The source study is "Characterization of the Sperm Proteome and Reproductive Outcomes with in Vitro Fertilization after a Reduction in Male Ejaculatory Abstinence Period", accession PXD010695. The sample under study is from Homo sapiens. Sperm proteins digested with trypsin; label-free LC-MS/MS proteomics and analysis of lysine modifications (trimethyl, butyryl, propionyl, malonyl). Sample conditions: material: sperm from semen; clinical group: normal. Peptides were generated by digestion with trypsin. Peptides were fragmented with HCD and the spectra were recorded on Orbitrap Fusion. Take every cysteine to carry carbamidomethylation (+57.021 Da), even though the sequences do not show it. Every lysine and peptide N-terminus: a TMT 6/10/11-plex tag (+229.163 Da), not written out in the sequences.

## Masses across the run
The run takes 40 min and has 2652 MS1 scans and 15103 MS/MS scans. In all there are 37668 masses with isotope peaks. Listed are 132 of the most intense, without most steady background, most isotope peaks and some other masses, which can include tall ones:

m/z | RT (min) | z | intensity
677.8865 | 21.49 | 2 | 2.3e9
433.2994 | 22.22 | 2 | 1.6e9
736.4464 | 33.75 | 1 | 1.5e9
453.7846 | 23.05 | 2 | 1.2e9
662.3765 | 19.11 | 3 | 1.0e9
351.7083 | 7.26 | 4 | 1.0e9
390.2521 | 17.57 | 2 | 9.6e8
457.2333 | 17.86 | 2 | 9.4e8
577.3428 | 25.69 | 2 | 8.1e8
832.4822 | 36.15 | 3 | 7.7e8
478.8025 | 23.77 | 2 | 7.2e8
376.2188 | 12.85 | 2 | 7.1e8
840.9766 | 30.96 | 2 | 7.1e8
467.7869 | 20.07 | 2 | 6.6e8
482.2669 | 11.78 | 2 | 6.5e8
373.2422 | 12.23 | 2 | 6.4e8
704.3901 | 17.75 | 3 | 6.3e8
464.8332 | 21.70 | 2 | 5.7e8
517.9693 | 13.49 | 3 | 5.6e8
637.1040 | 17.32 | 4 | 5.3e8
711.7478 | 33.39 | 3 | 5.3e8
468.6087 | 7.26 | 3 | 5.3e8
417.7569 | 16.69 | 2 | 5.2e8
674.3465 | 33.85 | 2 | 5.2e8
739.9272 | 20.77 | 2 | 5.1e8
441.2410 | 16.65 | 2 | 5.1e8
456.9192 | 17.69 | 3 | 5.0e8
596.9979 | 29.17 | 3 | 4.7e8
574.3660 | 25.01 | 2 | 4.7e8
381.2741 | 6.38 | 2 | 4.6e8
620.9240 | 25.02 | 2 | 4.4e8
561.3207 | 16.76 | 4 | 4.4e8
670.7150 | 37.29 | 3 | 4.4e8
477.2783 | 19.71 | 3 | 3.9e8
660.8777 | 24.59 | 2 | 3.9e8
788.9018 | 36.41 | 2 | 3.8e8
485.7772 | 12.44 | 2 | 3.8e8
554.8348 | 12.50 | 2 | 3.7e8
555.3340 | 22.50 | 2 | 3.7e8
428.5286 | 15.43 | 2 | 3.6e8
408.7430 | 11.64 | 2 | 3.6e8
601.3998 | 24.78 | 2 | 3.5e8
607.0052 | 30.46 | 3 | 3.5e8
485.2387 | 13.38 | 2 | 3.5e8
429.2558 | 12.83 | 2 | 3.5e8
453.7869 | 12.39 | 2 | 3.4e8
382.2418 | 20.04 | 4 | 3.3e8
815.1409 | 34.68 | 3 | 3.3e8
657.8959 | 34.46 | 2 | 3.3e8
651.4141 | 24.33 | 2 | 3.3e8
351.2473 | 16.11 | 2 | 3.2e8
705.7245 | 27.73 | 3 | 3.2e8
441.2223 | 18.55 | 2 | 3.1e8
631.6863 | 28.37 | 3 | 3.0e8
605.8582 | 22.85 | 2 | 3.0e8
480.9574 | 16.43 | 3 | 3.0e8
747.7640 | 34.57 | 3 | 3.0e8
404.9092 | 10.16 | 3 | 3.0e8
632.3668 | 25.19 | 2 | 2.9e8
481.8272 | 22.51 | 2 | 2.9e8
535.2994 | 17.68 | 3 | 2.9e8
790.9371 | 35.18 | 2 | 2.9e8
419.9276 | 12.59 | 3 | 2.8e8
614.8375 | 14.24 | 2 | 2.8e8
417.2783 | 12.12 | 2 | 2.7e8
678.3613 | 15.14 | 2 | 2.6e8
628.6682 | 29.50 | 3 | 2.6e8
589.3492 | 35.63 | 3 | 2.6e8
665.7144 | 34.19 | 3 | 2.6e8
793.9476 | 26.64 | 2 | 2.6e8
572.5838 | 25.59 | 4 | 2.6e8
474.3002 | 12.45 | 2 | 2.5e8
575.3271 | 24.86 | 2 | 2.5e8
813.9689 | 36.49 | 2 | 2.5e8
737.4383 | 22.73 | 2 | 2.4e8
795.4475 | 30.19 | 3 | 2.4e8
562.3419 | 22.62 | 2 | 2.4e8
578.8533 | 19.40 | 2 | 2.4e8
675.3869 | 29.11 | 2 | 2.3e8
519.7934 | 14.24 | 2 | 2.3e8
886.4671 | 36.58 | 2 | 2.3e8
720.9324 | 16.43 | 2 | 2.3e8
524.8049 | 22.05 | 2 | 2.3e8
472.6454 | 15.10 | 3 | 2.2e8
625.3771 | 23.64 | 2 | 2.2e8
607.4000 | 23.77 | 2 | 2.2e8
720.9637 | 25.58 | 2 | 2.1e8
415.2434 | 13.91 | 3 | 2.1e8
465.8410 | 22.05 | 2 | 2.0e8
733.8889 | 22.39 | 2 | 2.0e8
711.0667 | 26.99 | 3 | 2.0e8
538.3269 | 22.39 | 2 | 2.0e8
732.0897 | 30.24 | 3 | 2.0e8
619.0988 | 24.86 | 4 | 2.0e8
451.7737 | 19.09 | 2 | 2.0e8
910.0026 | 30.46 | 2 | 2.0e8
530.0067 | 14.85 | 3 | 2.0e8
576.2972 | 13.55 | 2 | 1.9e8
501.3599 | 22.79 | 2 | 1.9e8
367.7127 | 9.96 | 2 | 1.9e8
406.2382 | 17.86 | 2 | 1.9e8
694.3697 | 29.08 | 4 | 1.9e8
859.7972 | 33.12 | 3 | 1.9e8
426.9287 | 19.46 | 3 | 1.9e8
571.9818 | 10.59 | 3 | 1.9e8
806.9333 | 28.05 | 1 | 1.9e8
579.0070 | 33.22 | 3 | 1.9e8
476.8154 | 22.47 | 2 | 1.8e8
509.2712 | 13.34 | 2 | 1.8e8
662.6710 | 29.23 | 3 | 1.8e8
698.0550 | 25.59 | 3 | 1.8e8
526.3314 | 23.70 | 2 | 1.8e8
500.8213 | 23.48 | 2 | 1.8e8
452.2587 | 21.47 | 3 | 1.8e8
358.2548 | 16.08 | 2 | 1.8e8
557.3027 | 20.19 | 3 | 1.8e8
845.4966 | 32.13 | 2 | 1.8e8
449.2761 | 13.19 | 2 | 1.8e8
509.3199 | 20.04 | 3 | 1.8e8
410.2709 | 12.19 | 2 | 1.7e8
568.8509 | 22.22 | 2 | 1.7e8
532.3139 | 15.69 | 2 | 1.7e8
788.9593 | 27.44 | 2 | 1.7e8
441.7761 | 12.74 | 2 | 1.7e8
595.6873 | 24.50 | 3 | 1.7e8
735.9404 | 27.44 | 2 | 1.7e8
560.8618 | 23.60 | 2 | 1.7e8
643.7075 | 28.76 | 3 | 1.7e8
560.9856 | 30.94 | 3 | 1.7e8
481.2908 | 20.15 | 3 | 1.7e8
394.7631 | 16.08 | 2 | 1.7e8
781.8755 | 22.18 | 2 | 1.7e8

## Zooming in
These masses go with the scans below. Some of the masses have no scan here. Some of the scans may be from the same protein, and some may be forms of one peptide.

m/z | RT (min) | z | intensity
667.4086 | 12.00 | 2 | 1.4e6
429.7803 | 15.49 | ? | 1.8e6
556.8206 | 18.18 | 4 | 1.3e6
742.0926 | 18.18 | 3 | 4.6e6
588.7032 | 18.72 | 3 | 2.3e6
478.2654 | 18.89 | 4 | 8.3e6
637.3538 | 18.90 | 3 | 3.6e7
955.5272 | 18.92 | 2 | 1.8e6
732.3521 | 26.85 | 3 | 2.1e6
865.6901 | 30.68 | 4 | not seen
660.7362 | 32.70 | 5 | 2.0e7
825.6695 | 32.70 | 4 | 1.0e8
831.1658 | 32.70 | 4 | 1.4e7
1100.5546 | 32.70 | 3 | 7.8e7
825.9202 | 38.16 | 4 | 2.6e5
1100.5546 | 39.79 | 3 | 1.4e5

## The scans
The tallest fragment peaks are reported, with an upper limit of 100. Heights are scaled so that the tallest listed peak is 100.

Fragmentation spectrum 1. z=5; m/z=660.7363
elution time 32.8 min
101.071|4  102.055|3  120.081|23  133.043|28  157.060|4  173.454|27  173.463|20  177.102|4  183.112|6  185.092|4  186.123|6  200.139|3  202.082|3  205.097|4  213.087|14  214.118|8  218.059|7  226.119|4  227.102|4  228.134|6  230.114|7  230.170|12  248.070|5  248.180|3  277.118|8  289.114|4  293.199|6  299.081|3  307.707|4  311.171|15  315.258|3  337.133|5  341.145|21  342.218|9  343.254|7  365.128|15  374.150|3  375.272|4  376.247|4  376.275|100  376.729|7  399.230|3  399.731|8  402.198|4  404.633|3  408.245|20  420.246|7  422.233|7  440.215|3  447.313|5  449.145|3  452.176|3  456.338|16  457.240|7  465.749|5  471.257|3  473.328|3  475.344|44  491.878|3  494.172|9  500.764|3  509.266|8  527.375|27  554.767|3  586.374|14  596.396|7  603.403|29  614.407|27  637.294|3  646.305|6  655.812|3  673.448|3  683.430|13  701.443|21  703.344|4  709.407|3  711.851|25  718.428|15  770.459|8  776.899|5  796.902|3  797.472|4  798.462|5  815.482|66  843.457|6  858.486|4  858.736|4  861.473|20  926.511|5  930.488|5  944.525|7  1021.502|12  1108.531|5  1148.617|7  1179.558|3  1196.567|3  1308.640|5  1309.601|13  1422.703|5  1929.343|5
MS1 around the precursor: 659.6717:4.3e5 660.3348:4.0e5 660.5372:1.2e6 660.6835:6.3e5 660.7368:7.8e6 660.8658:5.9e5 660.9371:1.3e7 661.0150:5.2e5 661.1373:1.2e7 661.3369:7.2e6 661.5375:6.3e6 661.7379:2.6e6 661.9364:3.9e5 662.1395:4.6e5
Fragment matches:
* 101.071 = immonium Q
* 102.055 = immonium E
* 120.081 = immonium F
* 133.043 = immonium C(cam)
* 177.102 = GF-CO internal
* 185.092 = PD-CO internal
* 186.123 = VN-CO internal
* 200.139 = NI-CO internal
* 202.082 = SN internal
* 205.097 = GF internal
* 213.087 = PD internal
* 214.118 = VN internal
* 218.059 = CG internal
* 227.102 = EP internal
* 228.134 = NI internal
* 230.170 = intact tag
* 248.070 = SC internal
* 277.118 = FE internal
* 289.114 = SSN internal
* 315.258 = a1+
* 341.145 = PDQ internal
* 343.254 = b1+
* 365.128 = CGF internal
* 374.150 = NVC internal
* 376.275 = y1+
* 399.731 = y5-NH3++
* 402.198 = SSNI internal
* 408.245 = y5++
* 440.215 = PDQV internal
* 449.145 = CSSN internal
* 456.338 = b2+
* 475.344 = y2+
* 494.172 = CGFE internal
* 527.375 = b3+
* 586.374 = y3-NH3+
* 596.396 = b4-H2O+
* 603.403 = y3+
* 614.407 = b4+
* 673.448 = a5+
* 683.430 = b5-H2O+
* 701.443 = b5+
* 718.428 = y4+
* 797.472 = y5-H2O+
* 798.462 = y5-NH3+
* 815.482 = y5+
* 843.457 = b6-H2O+
* 861.473 = b6+
* 926.511 = y6-H2O+
* 930.488 = y15-H2O++
* 944.525 = y6+
* 1021.502 = b7+
* 1108.531 = b8+
* 1148.617 = y8+
* 1308.640 = y9+
* 1309.601 = b10+
* 1422.703 = b11+
First choice: ILASSCCSSNILGSVNVCGFEPDQVK
Match confidence: high

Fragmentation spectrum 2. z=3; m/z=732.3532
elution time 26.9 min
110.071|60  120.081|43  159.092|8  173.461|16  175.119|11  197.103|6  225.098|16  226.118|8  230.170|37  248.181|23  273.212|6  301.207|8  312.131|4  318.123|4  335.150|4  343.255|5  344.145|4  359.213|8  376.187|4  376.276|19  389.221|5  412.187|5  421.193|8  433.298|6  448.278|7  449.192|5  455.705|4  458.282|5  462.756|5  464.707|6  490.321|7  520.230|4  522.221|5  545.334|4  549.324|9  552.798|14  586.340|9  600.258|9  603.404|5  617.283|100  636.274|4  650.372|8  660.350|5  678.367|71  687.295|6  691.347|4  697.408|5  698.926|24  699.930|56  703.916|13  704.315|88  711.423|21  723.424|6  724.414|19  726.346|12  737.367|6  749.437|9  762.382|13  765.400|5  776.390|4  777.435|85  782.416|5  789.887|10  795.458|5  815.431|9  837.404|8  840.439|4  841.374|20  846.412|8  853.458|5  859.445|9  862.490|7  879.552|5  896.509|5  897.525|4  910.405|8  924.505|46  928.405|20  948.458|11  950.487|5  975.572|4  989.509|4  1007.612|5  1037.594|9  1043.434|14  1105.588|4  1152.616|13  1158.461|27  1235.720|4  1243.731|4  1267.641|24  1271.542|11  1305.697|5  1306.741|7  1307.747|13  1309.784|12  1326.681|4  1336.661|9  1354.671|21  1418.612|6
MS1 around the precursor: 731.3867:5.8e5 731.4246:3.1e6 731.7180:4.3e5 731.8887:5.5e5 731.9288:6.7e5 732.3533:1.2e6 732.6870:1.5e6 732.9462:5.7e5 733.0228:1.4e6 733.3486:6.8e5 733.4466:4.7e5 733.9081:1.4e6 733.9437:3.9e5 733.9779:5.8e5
Fragment matches:
* 110.071 = immonium H
* 120.081 = immonium F
* 175.119 = y1+
* 225.098 = y3++
* 230.170 = intact tag
* 273.212 = a1+
* 301.207 = b1+
* 312.131 = SHS internal
* 318.123 = y2-NH3+
* 335.150 = y2+
* 344.145 = y6-NH3++
* 376.187 = EVF internal
* 412.187 = y7-H2O++
* 421.193 = y7++
* 448.278 = b2+
* 449.192 = y3+
* 455.705 = y8-H2O++
* 464.707 = y8++
* 520.230 = y4+
* 522.221 = y9++
* 549.324 = b3+
* 600.258 = y5-NH3+
* 617.283 = y5+
* 636.274 = y11++
* 650.372 = a4+
* 660.350 = b4-H2O+
* 678.367 = b4+
* 687.295 = y6-NH3+
* 704.315 = y6+
* 726.346 = precursor-H2O+++
* 737.367 = b11-H2O++
* 749.437 = a5+
* 777.435 = b5+
* 789.887 = b12++
* 841.374 = y7+
* 896.509 = a6+
* 910.405 = y8-H2O+
* 924.505 = b6+
* 928.405 = y8+
* 1037.594 = b7+
* 1043.434 = y9+
* 1152.616 = b8+
* 1158.461 = y10+
* 1267.641 = b9+
* 1271.542 = y11+
* 1326.681 = a10+
* 1336.661 = b10-H2O+
* 1354.671 = b10+
* 1418.612 = y12+
First choice: AFTEVFLDDSHSPANCR
Match confidence: high
Probably co-isolated: EVQYLLNK, 2+, precursor 732.95. Ions: y1+ 376.276, b2+ 458.282, y2+ 490.321, b3+ 586.340, y3+ 603.404, b5+ 862.490, y5+ 879.552, b6+ 975.572, y6+ 1007.612

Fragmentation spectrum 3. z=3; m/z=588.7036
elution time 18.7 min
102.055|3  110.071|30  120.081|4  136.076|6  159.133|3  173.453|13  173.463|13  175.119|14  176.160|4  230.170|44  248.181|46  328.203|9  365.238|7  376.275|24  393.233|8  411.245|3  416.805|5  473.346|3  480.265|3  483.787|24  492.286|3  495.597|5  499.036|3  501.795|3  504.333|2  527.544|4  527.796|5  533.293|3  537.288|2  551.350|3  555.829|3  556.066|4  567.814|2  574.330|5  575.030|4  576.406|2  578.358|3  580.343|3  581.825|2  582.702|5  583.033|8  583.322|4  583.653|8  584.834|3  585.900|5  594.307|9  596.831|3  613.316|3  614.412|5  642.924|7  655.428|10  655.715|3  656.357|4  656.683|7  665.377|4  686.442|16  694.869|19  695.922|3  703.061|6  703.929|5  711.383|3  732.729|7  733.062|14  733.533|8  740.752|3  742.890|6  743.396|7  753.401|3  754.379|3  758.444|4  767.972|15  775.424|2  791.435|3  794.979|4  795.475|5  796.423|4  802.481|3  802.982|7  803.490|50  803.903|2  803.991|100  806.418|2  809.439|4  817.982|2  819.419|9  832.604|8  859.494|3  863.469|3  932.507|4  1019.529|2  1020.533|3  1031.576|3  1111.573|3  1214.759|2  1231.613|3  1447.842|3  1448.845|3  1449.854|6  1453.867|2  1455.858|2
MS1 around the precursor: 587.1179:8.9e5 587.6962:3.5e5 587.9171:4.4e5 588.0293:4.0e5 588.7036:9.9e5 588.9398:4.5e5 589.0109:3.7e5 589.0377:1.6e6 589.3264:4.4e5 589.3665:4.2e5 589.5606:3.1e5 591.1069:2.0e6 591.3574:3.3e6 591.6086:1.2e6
Fragment matches:
* 136.076 = immonium Y
* 230.170 = intact tag
* 365.238 = a1+
* 376.275 = y1+
* 393.233 = b1+
* 416.805 = y3++
* 473.346 = y4++
* 480.265 = b2+
* 537.288 = b3+
* 582.702 = precursor-H2O+++
* 583.033 = precursor-NH3+++
* 585.900 = y6++
* 594.307 = b4+
* 614.412 = y7++
* 642.924 = y8++
* 686.442 = y9++
* 733.533 = y2+
* 819.419 = b6+
* 832.604 = y3+
* 932.507 = b7+
* 1031.576 = b8+
First choice: YSGGPQIVKK
Match confidence: high

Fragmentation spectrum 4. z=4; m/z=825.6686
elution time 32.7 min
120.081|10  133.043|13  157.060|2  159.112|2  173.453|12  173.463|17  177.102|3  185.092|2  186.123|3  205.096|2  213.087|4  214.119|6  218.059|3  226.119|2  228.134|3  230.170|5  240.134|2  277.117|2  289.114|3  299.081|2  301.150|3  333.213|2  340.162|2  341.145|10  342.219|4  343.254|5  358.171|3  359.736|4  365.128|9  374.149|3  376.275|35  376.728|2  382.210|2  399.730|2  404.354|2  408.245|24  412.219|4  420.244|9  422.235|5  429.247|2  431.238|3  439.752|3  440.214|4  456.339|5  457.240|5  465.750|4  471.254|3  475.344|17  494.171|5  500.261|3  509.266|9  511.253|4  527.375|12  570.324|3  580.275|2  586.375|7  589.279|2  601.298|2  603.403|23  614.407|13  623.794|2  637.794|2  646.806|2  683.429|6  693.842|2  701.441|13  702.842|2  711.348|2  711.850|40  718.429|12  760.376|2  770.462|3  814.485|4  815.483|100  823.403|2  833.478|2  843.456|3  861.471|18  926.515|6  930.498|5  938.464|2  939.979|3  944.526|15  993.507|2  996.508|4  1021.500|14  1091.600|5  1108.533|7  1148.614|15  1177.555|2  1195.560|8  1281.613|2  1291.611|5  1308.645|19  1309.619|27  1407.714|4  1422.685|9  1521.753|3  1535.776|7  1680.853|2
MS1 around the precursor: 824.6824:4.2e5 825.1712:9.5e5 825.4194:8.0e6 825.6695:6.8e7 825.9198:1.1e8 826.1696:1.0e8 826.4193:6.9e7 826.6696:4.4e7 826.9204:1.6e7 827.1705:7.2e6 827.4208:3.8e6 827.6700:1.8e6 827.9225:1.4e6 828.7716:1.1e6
The same neutral mass as scan 1, at another charge and at about the same time. Shared peaks include that scan's y2+, y3+, y4+, y5+, y5++, y6+, y8+ and y9+.
Fragment matches:
* 120.081 = immonium F
* 133.043 = immonium C(cam)
* 177.102 = GF-CO internal
* 185.092 = PD-CO internal
* 186.123 = VN-CO internal
* 205.096 = GF internal
* 213.087 = PD internal
* 214.119 = VN internal
* 218.059 = CG internal
* 228.134 = NI internal
* 230.170 = intact tag
* 277.117 = FE internal
* 289.114 = SSN internal
* 301.150 = SVN internal
* 341.145 = PDQ internal
* 343.254 = b1+
* 358.171 = GSVN internal
* 365.128 = CGF internal
* 374.149 = NVC internal
* 376.275 = y1+
* 399.730 = y5-NH3++
* 408.245 = y5++
* 440.214 = PDQV internal
* 456.339 = b2+
* 475.344 = y2+
* 494.171 = CGFE internal
* 527.375 = b3+
* 586.375 = y3-NH3+
* 603.403 = y3+
* 614.407 = b4+
* 683.429 = b5-H2O+
* 701.441 = b5+
* 718.429 = y4+
* 815.483 = y5+
* 833.478 = a6+
* 843.456 = b6-H2O+
* 861.471 = b6+
* 926.515 = y6-H2O+
* 944.526 = y6+
* 993.507 = a7+
* 1021.500 = b7+
* 1091.600 = y7+
* 1108.533 = b8+
* 1148.614 = y8+
* 1177.555 = b9-H2O+
* 1195.560 = b9+
* 1281.613 = a10+
* 1308.645 = y9+
* 1309.619 = b10+
* 1407.714 = y10+
* 1422.685 = b11+
* 1521.753 = y11+
* 1535.776 = b12+
First choice: ILASSCCSSNILGSVNVCGFEPDQVK
Match confidence: high

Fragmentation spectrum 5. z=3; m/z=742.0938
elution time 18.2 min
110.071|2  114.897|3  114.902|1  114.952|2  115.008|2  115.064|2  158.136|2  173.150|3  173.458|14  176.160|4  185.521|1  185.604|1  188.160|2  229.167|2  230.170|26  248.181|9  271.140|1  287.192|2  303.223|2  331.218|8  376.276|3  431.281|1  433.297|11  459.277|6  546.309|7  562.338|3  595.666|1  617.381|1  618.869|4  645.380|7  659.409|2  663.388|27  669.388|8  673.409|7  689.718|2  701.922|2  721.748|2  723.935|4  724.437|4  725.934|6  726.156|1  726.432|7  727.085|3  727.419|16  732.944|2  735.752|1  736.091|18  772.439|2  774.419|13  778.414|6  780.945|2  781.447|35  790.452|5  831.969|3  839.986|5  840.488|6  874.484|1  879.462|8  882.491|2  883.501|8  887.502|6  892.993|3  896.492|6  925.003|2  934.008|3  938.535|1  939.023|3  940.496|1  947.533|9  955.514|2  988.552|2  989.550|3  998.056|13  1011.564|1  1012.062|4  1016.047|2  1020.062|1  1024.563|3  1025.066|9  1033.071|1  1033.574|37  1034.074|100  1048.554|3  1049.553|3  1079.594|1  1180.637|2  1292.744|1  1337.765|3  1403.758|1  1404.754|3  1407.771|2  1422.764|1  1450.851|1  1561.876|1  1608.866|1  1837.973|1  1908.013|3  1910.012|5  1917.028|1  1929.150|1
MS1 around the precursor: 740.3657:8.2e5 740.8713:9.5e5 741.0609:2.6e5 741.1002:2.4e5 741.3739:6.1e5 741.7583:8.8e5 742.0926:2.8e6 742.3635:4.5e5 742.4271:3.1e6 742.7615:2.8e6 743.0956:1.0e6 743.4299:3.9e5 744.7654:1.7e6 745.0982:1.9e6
Fragment matches:
* 230.170 = intact tag
* 303.223 = a1+
* 331.218 = b1+
* 376.276 = y1+
* 431.281 = a2+
* 433.297 = y2+
* 459.277 = b2+
* 546.309 = b3+
* 562.338 = y3+
* 617.381 = a4+
* 618.869 = y7++
* 645.380 = b4+
* 663.388 = y4+
* 669.388 = y8++
* 673.409 = b8++
* 723.935 = b9++
* 724.437 = b9++ M+1
* 725.934 = y9++
* 726.432 = y9++ M+1
* 736.091 = precursor-H2O+++
* 772.439 = b10-H2O++
* 774.419 = b5+
* 778.414 = y5+
* 781.447 = b10++
* 790.452 = y10++
* 831.969 = b11++
* 839.986 = y11++
* 840.488 = y11++ M+1
* 879.462 = y6+
* 883.501 = y12++
* 887.502 = b6+
* 896.492 = b12++
* 925.003 = b13++
* 938.535 = y13-H2O++
* 939.023 = y13-NH3++
* 947.533 = y13++
* 988.552 = b7+
* 1337.765 = y8+
* 1450.851 = y9+
* 1561.876 = b10+
First choice: TQSVEITKTDTEGK
Match confidence: high

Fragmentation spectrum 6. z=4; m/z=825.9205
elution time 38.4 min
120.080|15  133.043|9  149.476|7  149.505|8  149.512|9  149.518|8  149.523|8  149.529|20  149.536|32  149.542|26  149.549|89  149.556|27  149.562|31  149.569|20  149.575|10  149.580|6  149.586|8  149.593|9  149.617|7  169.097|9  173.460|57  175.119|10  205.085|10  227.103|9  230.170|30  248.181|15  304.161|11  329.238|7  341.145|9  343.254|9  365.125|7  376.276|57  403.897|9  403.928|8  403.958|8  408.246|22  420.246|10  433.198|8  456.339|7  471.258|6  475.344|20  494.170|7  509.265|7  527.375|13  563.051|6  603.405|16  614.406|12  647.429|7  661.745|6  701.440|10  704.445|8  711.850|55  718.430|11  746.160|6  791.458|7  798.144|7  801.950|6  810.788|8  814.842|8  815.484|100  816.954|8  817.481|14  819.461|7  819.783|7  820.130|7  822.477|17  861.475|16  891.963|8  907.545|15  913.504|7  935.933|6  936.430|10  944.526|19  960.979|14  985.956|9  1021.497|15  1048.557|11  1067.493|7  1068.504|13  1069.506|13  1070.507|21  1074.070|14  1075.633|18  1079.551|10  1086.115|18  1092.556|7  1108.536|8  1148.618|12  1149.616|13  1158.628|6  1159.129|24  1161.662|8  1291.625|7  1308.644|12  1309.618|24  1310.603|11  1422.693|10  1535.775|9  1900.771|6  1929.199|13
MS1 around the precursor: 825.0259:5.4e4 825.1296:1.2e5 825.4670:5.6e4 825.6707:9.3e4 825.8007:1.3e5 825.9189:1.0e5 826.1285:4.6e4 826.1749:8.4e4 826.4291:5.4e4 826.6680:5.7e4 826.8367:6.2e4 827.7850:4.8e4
Fragment matches:
* 120.080 = immonium F
* 133.043 = immonium C(cam)
* 230.170 = intact tag
* 341.145 = PDQ internal
* 343.254 = b1+
* 376.276 = y1+
* 408.246 = y5++
* 456.339 = b2+
* 475.344 = y2+
* 494.170 = CGFE internal
* 527.375 = b3+
* 603.405 = y3+
* 614.406 = b4+
* 701.440 = b5+
* 718.430 = y4+
* 815.484 = y5+
* 861.475 = b6+
* 944.526 = y6+
* 1021.497 = b7+
* 1108.536 = b8+
* 1148.618 = y8+
* 1149.616 = y8+ M+1
* 1291.625 = y9-NH3+
* 1308.644 = y9+
* 1309.618 = b10+
* 1422.693 = b11+
* 1535.775 = b12+
First choice: ILASSCCSSNILGSVNVCGFEPDQVK selected as M+1
Match confidence: fairly high

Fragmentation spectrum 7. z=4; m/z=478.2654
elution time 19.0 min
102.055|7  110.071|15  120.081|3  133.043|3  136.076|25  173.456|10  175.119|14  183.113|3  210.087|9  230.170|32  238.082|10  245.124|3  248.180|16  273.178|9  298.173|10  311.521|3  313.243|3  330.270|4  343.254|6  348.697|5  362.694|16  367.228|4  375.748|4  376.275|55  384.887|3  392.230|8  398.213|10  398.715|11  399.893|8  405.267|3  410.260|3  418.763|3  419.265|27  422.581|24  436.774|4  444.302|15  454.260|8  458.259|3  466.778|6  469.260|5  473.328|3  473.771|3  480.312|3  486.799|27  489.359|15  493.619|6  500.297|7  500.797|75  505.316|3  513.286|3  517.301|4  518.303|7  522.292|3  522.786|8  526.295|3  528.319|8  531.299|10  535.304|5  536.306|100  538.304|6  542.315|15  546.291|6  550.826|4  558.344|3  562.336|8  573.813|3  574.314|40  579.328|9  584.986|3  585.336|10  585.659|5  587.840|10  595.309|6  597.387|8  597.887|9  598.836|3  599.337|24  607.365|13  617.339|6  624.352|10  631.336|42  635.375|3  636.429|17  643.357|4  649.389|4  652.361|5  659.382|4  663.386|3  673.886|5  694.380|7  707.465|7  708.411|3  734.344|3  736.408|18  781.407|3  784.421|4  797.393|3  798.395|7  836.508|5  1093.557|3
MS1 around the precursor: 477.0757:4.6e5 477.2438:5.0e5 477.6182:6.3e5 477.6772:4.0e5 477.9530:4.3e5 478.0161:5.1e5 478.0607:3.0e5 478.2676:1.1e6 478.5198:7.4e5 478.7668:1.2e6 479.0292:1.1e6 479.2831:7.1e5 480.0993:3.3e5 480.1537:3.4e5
Fragment matches:
* 133.043 = immonium C(cam)
* 136.076 = immonium Y
* 230.170 = intact tag
* 375.748 = b2++
* 376.275 = y1+
* 410.260 = b3-H2O++
* 419.265 = b3++
* 500.797 = b4++
* 536.306 = y2+
* 574.314 = b5++
* 631.336 = b6++
* 649.389 = y3+
First choice: KYSYM[+15.9949]NICK
Match confidence: fairly high

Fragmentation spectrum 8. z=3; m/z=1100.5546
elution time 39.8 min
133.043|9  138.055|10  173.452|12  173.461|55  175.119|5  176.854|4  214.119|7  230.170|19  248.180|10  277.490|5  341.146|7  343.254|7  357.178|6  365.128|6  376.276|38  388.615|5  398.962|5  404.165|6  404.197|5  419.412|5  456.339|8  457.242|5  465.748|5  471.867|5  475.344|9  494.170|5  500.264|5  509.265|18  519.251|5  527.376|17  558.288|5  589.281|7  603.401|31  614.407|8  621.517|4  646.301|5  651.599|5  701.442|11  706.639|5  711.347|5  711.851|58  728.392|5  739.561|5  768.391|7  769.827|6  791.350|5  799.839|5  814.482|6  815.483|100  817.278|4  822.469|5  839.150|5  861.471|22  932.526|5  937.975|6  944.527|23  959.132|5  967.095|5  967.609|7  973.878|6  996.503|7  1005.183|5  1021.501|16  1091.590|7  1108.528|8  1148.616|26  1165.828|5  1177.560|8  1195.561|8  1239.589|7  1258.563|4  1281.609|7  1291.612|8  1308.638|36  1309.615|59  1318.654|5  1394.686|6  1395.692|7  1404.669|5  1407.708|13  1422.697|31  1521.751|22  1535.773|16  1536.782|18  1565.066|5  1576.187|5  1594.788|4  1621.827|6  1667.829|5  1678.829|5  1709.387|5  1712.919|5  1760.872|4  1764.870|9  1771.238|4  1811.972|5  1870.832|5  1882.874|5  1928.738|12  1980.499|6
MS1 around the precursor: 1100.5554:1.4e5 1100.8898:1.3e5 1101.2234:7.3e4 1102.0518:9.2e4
Same neutral mass as scan 1, at another charge, but 7 min later. Recurring here: that scan's b11+, y1+, y2+, y3+, y5+, y6+, y8+ and y9+.
Fragment matches:
* 133.043 = immonium C(cam)
* 214.119 = VN internal
* 230.170 = intact tag
* 341.146 = PDQ internal
* 343.254 = b1+
* 365.128 = CGF internal
* 376.276 = y1+
* 456.339 = b2+
* 475.344 = y2+
* 494.170 = CGFE internal
* 527.376 = b3+
* 603.401 = y3+
* 614.407 = b4+
* 701.442 = b5+
* 815.483 = y5+
* 861.471 = b6+
* 944.527 = y6+
* 1021.501 = b7+
* 1091.590 = y7+
* 1108.528 = b8+
* 1148.616 = y8+
* 1177.560 = b9-H2O+
* 1195.561 = b9+
* 1281.609 = a10+
* 1291.612 = b10-H2O+
* 1308.638 = y9+
* 1309.615 = b10+
* 1404.669 = b11-H2O+
* 1407.708 = y10+
* 1422.697 = b11+
* 1521.751 = y11+
* 1535.773 = b12+
* 1536.782 = b12+ M+1
* 1760.872 = b15-H2O+
* 1764.870 = y14+
First choice: ILASSCCSSNILGSVNVCGFEPDQVK
Match confidence: high

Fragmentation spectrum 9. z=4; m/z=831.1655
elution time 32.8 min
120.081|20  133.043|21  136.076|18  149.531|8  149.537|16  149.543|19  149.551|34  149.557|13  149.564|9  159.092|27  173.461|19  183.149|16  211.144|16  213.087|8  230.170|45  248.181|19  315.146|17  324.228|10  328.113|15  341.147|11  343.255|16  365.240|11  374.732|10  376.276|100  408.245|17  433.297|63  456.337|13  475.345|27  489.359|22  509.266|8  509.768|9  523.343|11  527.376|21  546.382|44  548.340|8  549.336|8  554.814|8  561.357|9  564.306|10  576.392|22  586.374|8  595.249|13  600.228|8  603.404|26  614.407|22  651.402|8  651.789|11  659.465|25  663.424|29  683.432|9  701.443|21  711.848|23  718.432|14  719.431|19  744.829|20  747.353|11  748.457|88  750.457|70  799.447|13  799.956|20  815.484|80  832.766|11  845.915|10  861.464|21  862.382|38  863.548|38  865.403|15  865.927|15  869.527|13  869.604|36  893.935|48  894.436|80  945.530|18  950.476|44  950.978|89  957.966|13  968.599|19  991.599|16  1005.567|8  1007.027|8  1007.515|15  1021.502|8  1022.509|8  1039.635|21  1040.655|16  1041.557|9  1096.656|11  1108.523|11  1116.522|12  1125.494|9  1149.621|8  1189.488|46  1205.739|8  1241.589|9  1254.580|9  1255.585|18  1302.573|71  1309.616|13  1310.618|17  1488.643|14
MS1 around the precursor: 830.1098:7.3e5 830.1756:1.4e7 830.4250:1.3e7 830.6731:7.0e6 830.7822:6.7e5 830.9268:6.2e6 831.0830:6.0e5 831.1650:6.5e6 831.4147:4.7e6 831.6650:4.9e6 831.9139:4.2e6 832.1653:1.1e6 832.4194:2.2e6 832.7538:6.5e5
Compared with scan 4, the neutral mass is about 21.99 Da heavier. Recurring here: scan 4's b7+, b10+, y1+, y2+, y3+, y4+, y5+ and y5++.
Fragment matches:
* 120.081 = immonium F
* 133.043 = immonium C(cam)
* 230.170 = intact tag
* 341.147 = PDQ internal
* 343.255 = b1+
* 376.276 = y1+
* 408.245 = y5++
* 456.337 = b2+
* 475.345 = y2+
* 527.376 = b3+
* 586.374 = y3-NH3+
* 603.404 = y3+
* 614.407 = b4+
* 683.432 = b5-H2O+
* 701.443 = b5+
* 718.432 = y4+
* 815.484 = y5+
* 861.464 = b6+
* 893.935 = y14++
* 894.436 = y14++ M+1
* 950.476 = y15++
* 950.978 = y15++ M+1
* 1007.027 = y16++
* 1021.502 = b7+
* 1022.509 = b7+ M+1
* 1309.616 = b10+
* 1310.618 = b10+ M+1
First choice: ILASSCCSSNILGSVNVCGFEPDQVK and a sodium ion in place of a proton (+21.982 Da), position not fixed by the fragments
Match confidence: fairly high

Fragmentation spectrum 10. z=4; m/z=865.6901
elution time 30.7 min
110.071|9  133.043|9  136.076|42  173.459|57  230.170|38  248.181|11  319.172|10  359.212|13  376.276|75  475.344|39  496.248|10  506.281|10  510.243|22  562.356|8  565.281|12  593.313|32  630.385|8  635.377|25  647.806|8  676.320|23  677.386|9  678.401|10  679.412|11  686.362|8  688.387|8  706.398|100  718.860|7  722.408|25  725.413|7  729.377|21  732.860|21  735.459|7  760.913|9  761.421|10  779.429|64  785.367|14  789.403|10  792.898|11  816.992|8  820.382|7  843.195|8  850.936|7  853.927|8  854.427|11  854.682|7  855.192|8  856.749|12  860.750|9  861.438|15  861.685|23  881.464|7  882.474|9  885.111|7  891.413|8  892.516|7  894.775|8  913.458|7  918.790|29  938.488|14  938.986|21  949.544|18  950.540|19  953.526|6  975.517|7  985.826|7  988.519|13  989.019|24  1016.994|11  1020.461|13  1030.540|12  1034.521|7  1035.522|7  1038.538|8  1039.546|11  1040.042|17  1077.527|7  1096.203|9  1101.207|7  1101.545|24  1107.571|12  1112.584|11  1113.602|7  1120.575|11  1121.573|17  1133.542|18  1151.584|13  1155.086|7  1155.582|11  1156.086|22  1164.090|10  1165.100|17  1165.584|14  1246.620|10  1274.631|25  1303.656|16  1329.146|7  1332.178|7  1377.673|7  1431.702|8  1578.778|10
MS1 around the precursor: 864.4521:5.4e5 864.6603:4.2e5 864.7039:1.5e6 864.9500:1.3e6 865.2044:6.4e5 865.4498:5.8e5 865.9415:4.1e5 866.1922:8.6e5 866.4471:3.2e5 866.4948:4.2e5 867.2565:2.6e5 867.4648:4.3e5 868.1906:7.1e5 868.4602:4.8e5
Fragment matches: no ion series assigned
First choice: unidentified

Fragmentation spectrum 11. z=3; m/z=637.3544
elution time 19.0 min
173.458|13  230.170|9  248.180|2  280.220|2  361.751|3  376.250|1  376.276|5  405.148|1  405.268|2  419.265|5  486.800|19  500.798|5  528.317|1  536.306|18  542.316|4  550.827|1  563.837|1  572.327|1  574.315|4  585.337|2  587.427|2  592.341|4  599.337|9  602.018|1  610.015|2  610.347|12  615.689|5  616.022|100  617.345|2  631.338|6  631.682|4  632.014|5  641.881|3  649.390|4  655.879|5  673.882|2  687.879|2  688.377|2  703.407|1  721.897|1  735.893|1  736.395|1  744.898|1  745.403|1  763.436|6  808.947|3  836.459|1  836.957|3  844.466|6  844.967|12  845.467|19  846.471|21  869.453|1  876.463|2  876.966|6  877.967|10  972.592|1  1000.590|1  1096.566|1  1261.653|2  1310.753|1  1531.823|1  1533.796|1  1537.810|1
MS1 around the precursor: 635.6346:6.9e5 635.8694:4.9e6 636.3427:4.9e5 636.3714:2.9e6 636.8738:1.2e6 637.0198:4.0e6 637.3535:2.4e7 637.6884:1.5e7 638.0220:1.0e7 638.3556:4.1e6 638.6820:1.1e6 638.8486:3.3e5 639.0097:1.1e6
The same neutral mass as scan 7, in a different charge state and at about the same time. Shared peaks include scan 7's b3++, b4++, b5++, b6++, y1+, y2+ and y3+.
Fragment matches:
* 230.170 = intact tag
* 376.276 = y1+
* 419.265 = b3++
* 500.798 = b4++
* 536.306 = y2+
* 574.315 = b5++
* 587.427 = b1+
* 616.022 = precursor-CH4SO+++
* 631.338 = b6++
* 631.682 = precursor-NH3+++
* 632.014 = precursor-NH3+++ M+1
* 649.390 = y3+
* 687.879 = b7++
* 688.377 = b7++ M+1
* 763.436 = y4+
* 846.471 = y5-CH4SO+
* 972.592 = a4+
* 1000.590 = b4+
* 1096.566 = y7-CH4SO+
* 1310.753 = b7-CH4SO+
First choice: KYSYM[+15.9949]NICK
Match confidence: high

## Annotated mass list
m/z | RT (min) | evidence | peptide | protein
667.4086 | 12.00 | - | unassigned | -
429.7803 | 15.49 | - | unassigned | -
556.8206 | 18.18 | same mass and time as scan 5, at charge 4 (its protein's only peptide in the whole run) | TQSVEITKTDTEGK | CD2AP (rests on one peptide)
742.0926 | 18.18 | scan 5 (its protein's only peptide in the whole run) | TQSVEITKTDTEGK | CD2AP (rests on one peptide)
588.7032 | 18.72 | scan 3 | YSGGPQIVKK | PPP2R5D
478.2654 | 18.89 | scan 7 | KYSYM[+15.9949]NICK | ODF1
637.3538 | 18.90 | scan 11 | KYSYM[+15.9949]NICK | ODF1
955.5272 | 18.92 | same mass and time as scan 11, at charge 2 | KYSYM[+15.9949]NICK | ODF1
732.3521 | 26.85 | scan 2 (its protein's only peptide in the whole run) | AFTEVFLDDSHSPANCR | ATG2B (rests on one peptide)
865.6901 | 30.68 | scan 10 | unassigned | -
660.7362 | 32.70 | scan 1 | ILASSCCSSNILGSVNVCGFEPDQVK | ODF1
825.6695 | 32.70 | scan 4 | ILASSCCSSNILGSVNVCGFEPDQVK | ODF1
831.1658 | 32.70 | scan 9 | ILASSCCSSNILGSVNVCGFEPDQVK with a sodium ion in place of a proton (+21.982 Da); the site is not settled | ODF1
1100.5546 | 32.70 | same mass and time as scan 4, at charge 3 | ILASSCCSSNILGSVNVCGFEPDQVK | ODF1
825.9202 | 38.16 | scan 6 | ILASSCCSSNILGSVNVCGFEPDQVK selected as M+1 | ODF1
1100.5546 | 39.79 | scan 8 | ILASSCCSSNILGSVNVCGFEPDQVK | ODF1

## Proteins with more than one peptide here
- Scans 1, 4, 6, 7, 8, 9 and 11: 2 peptides of Outer dense fiber protein 1 (ODF1, Q14990). These scans cover residues 115-140 and 165-173 of its 250 residues.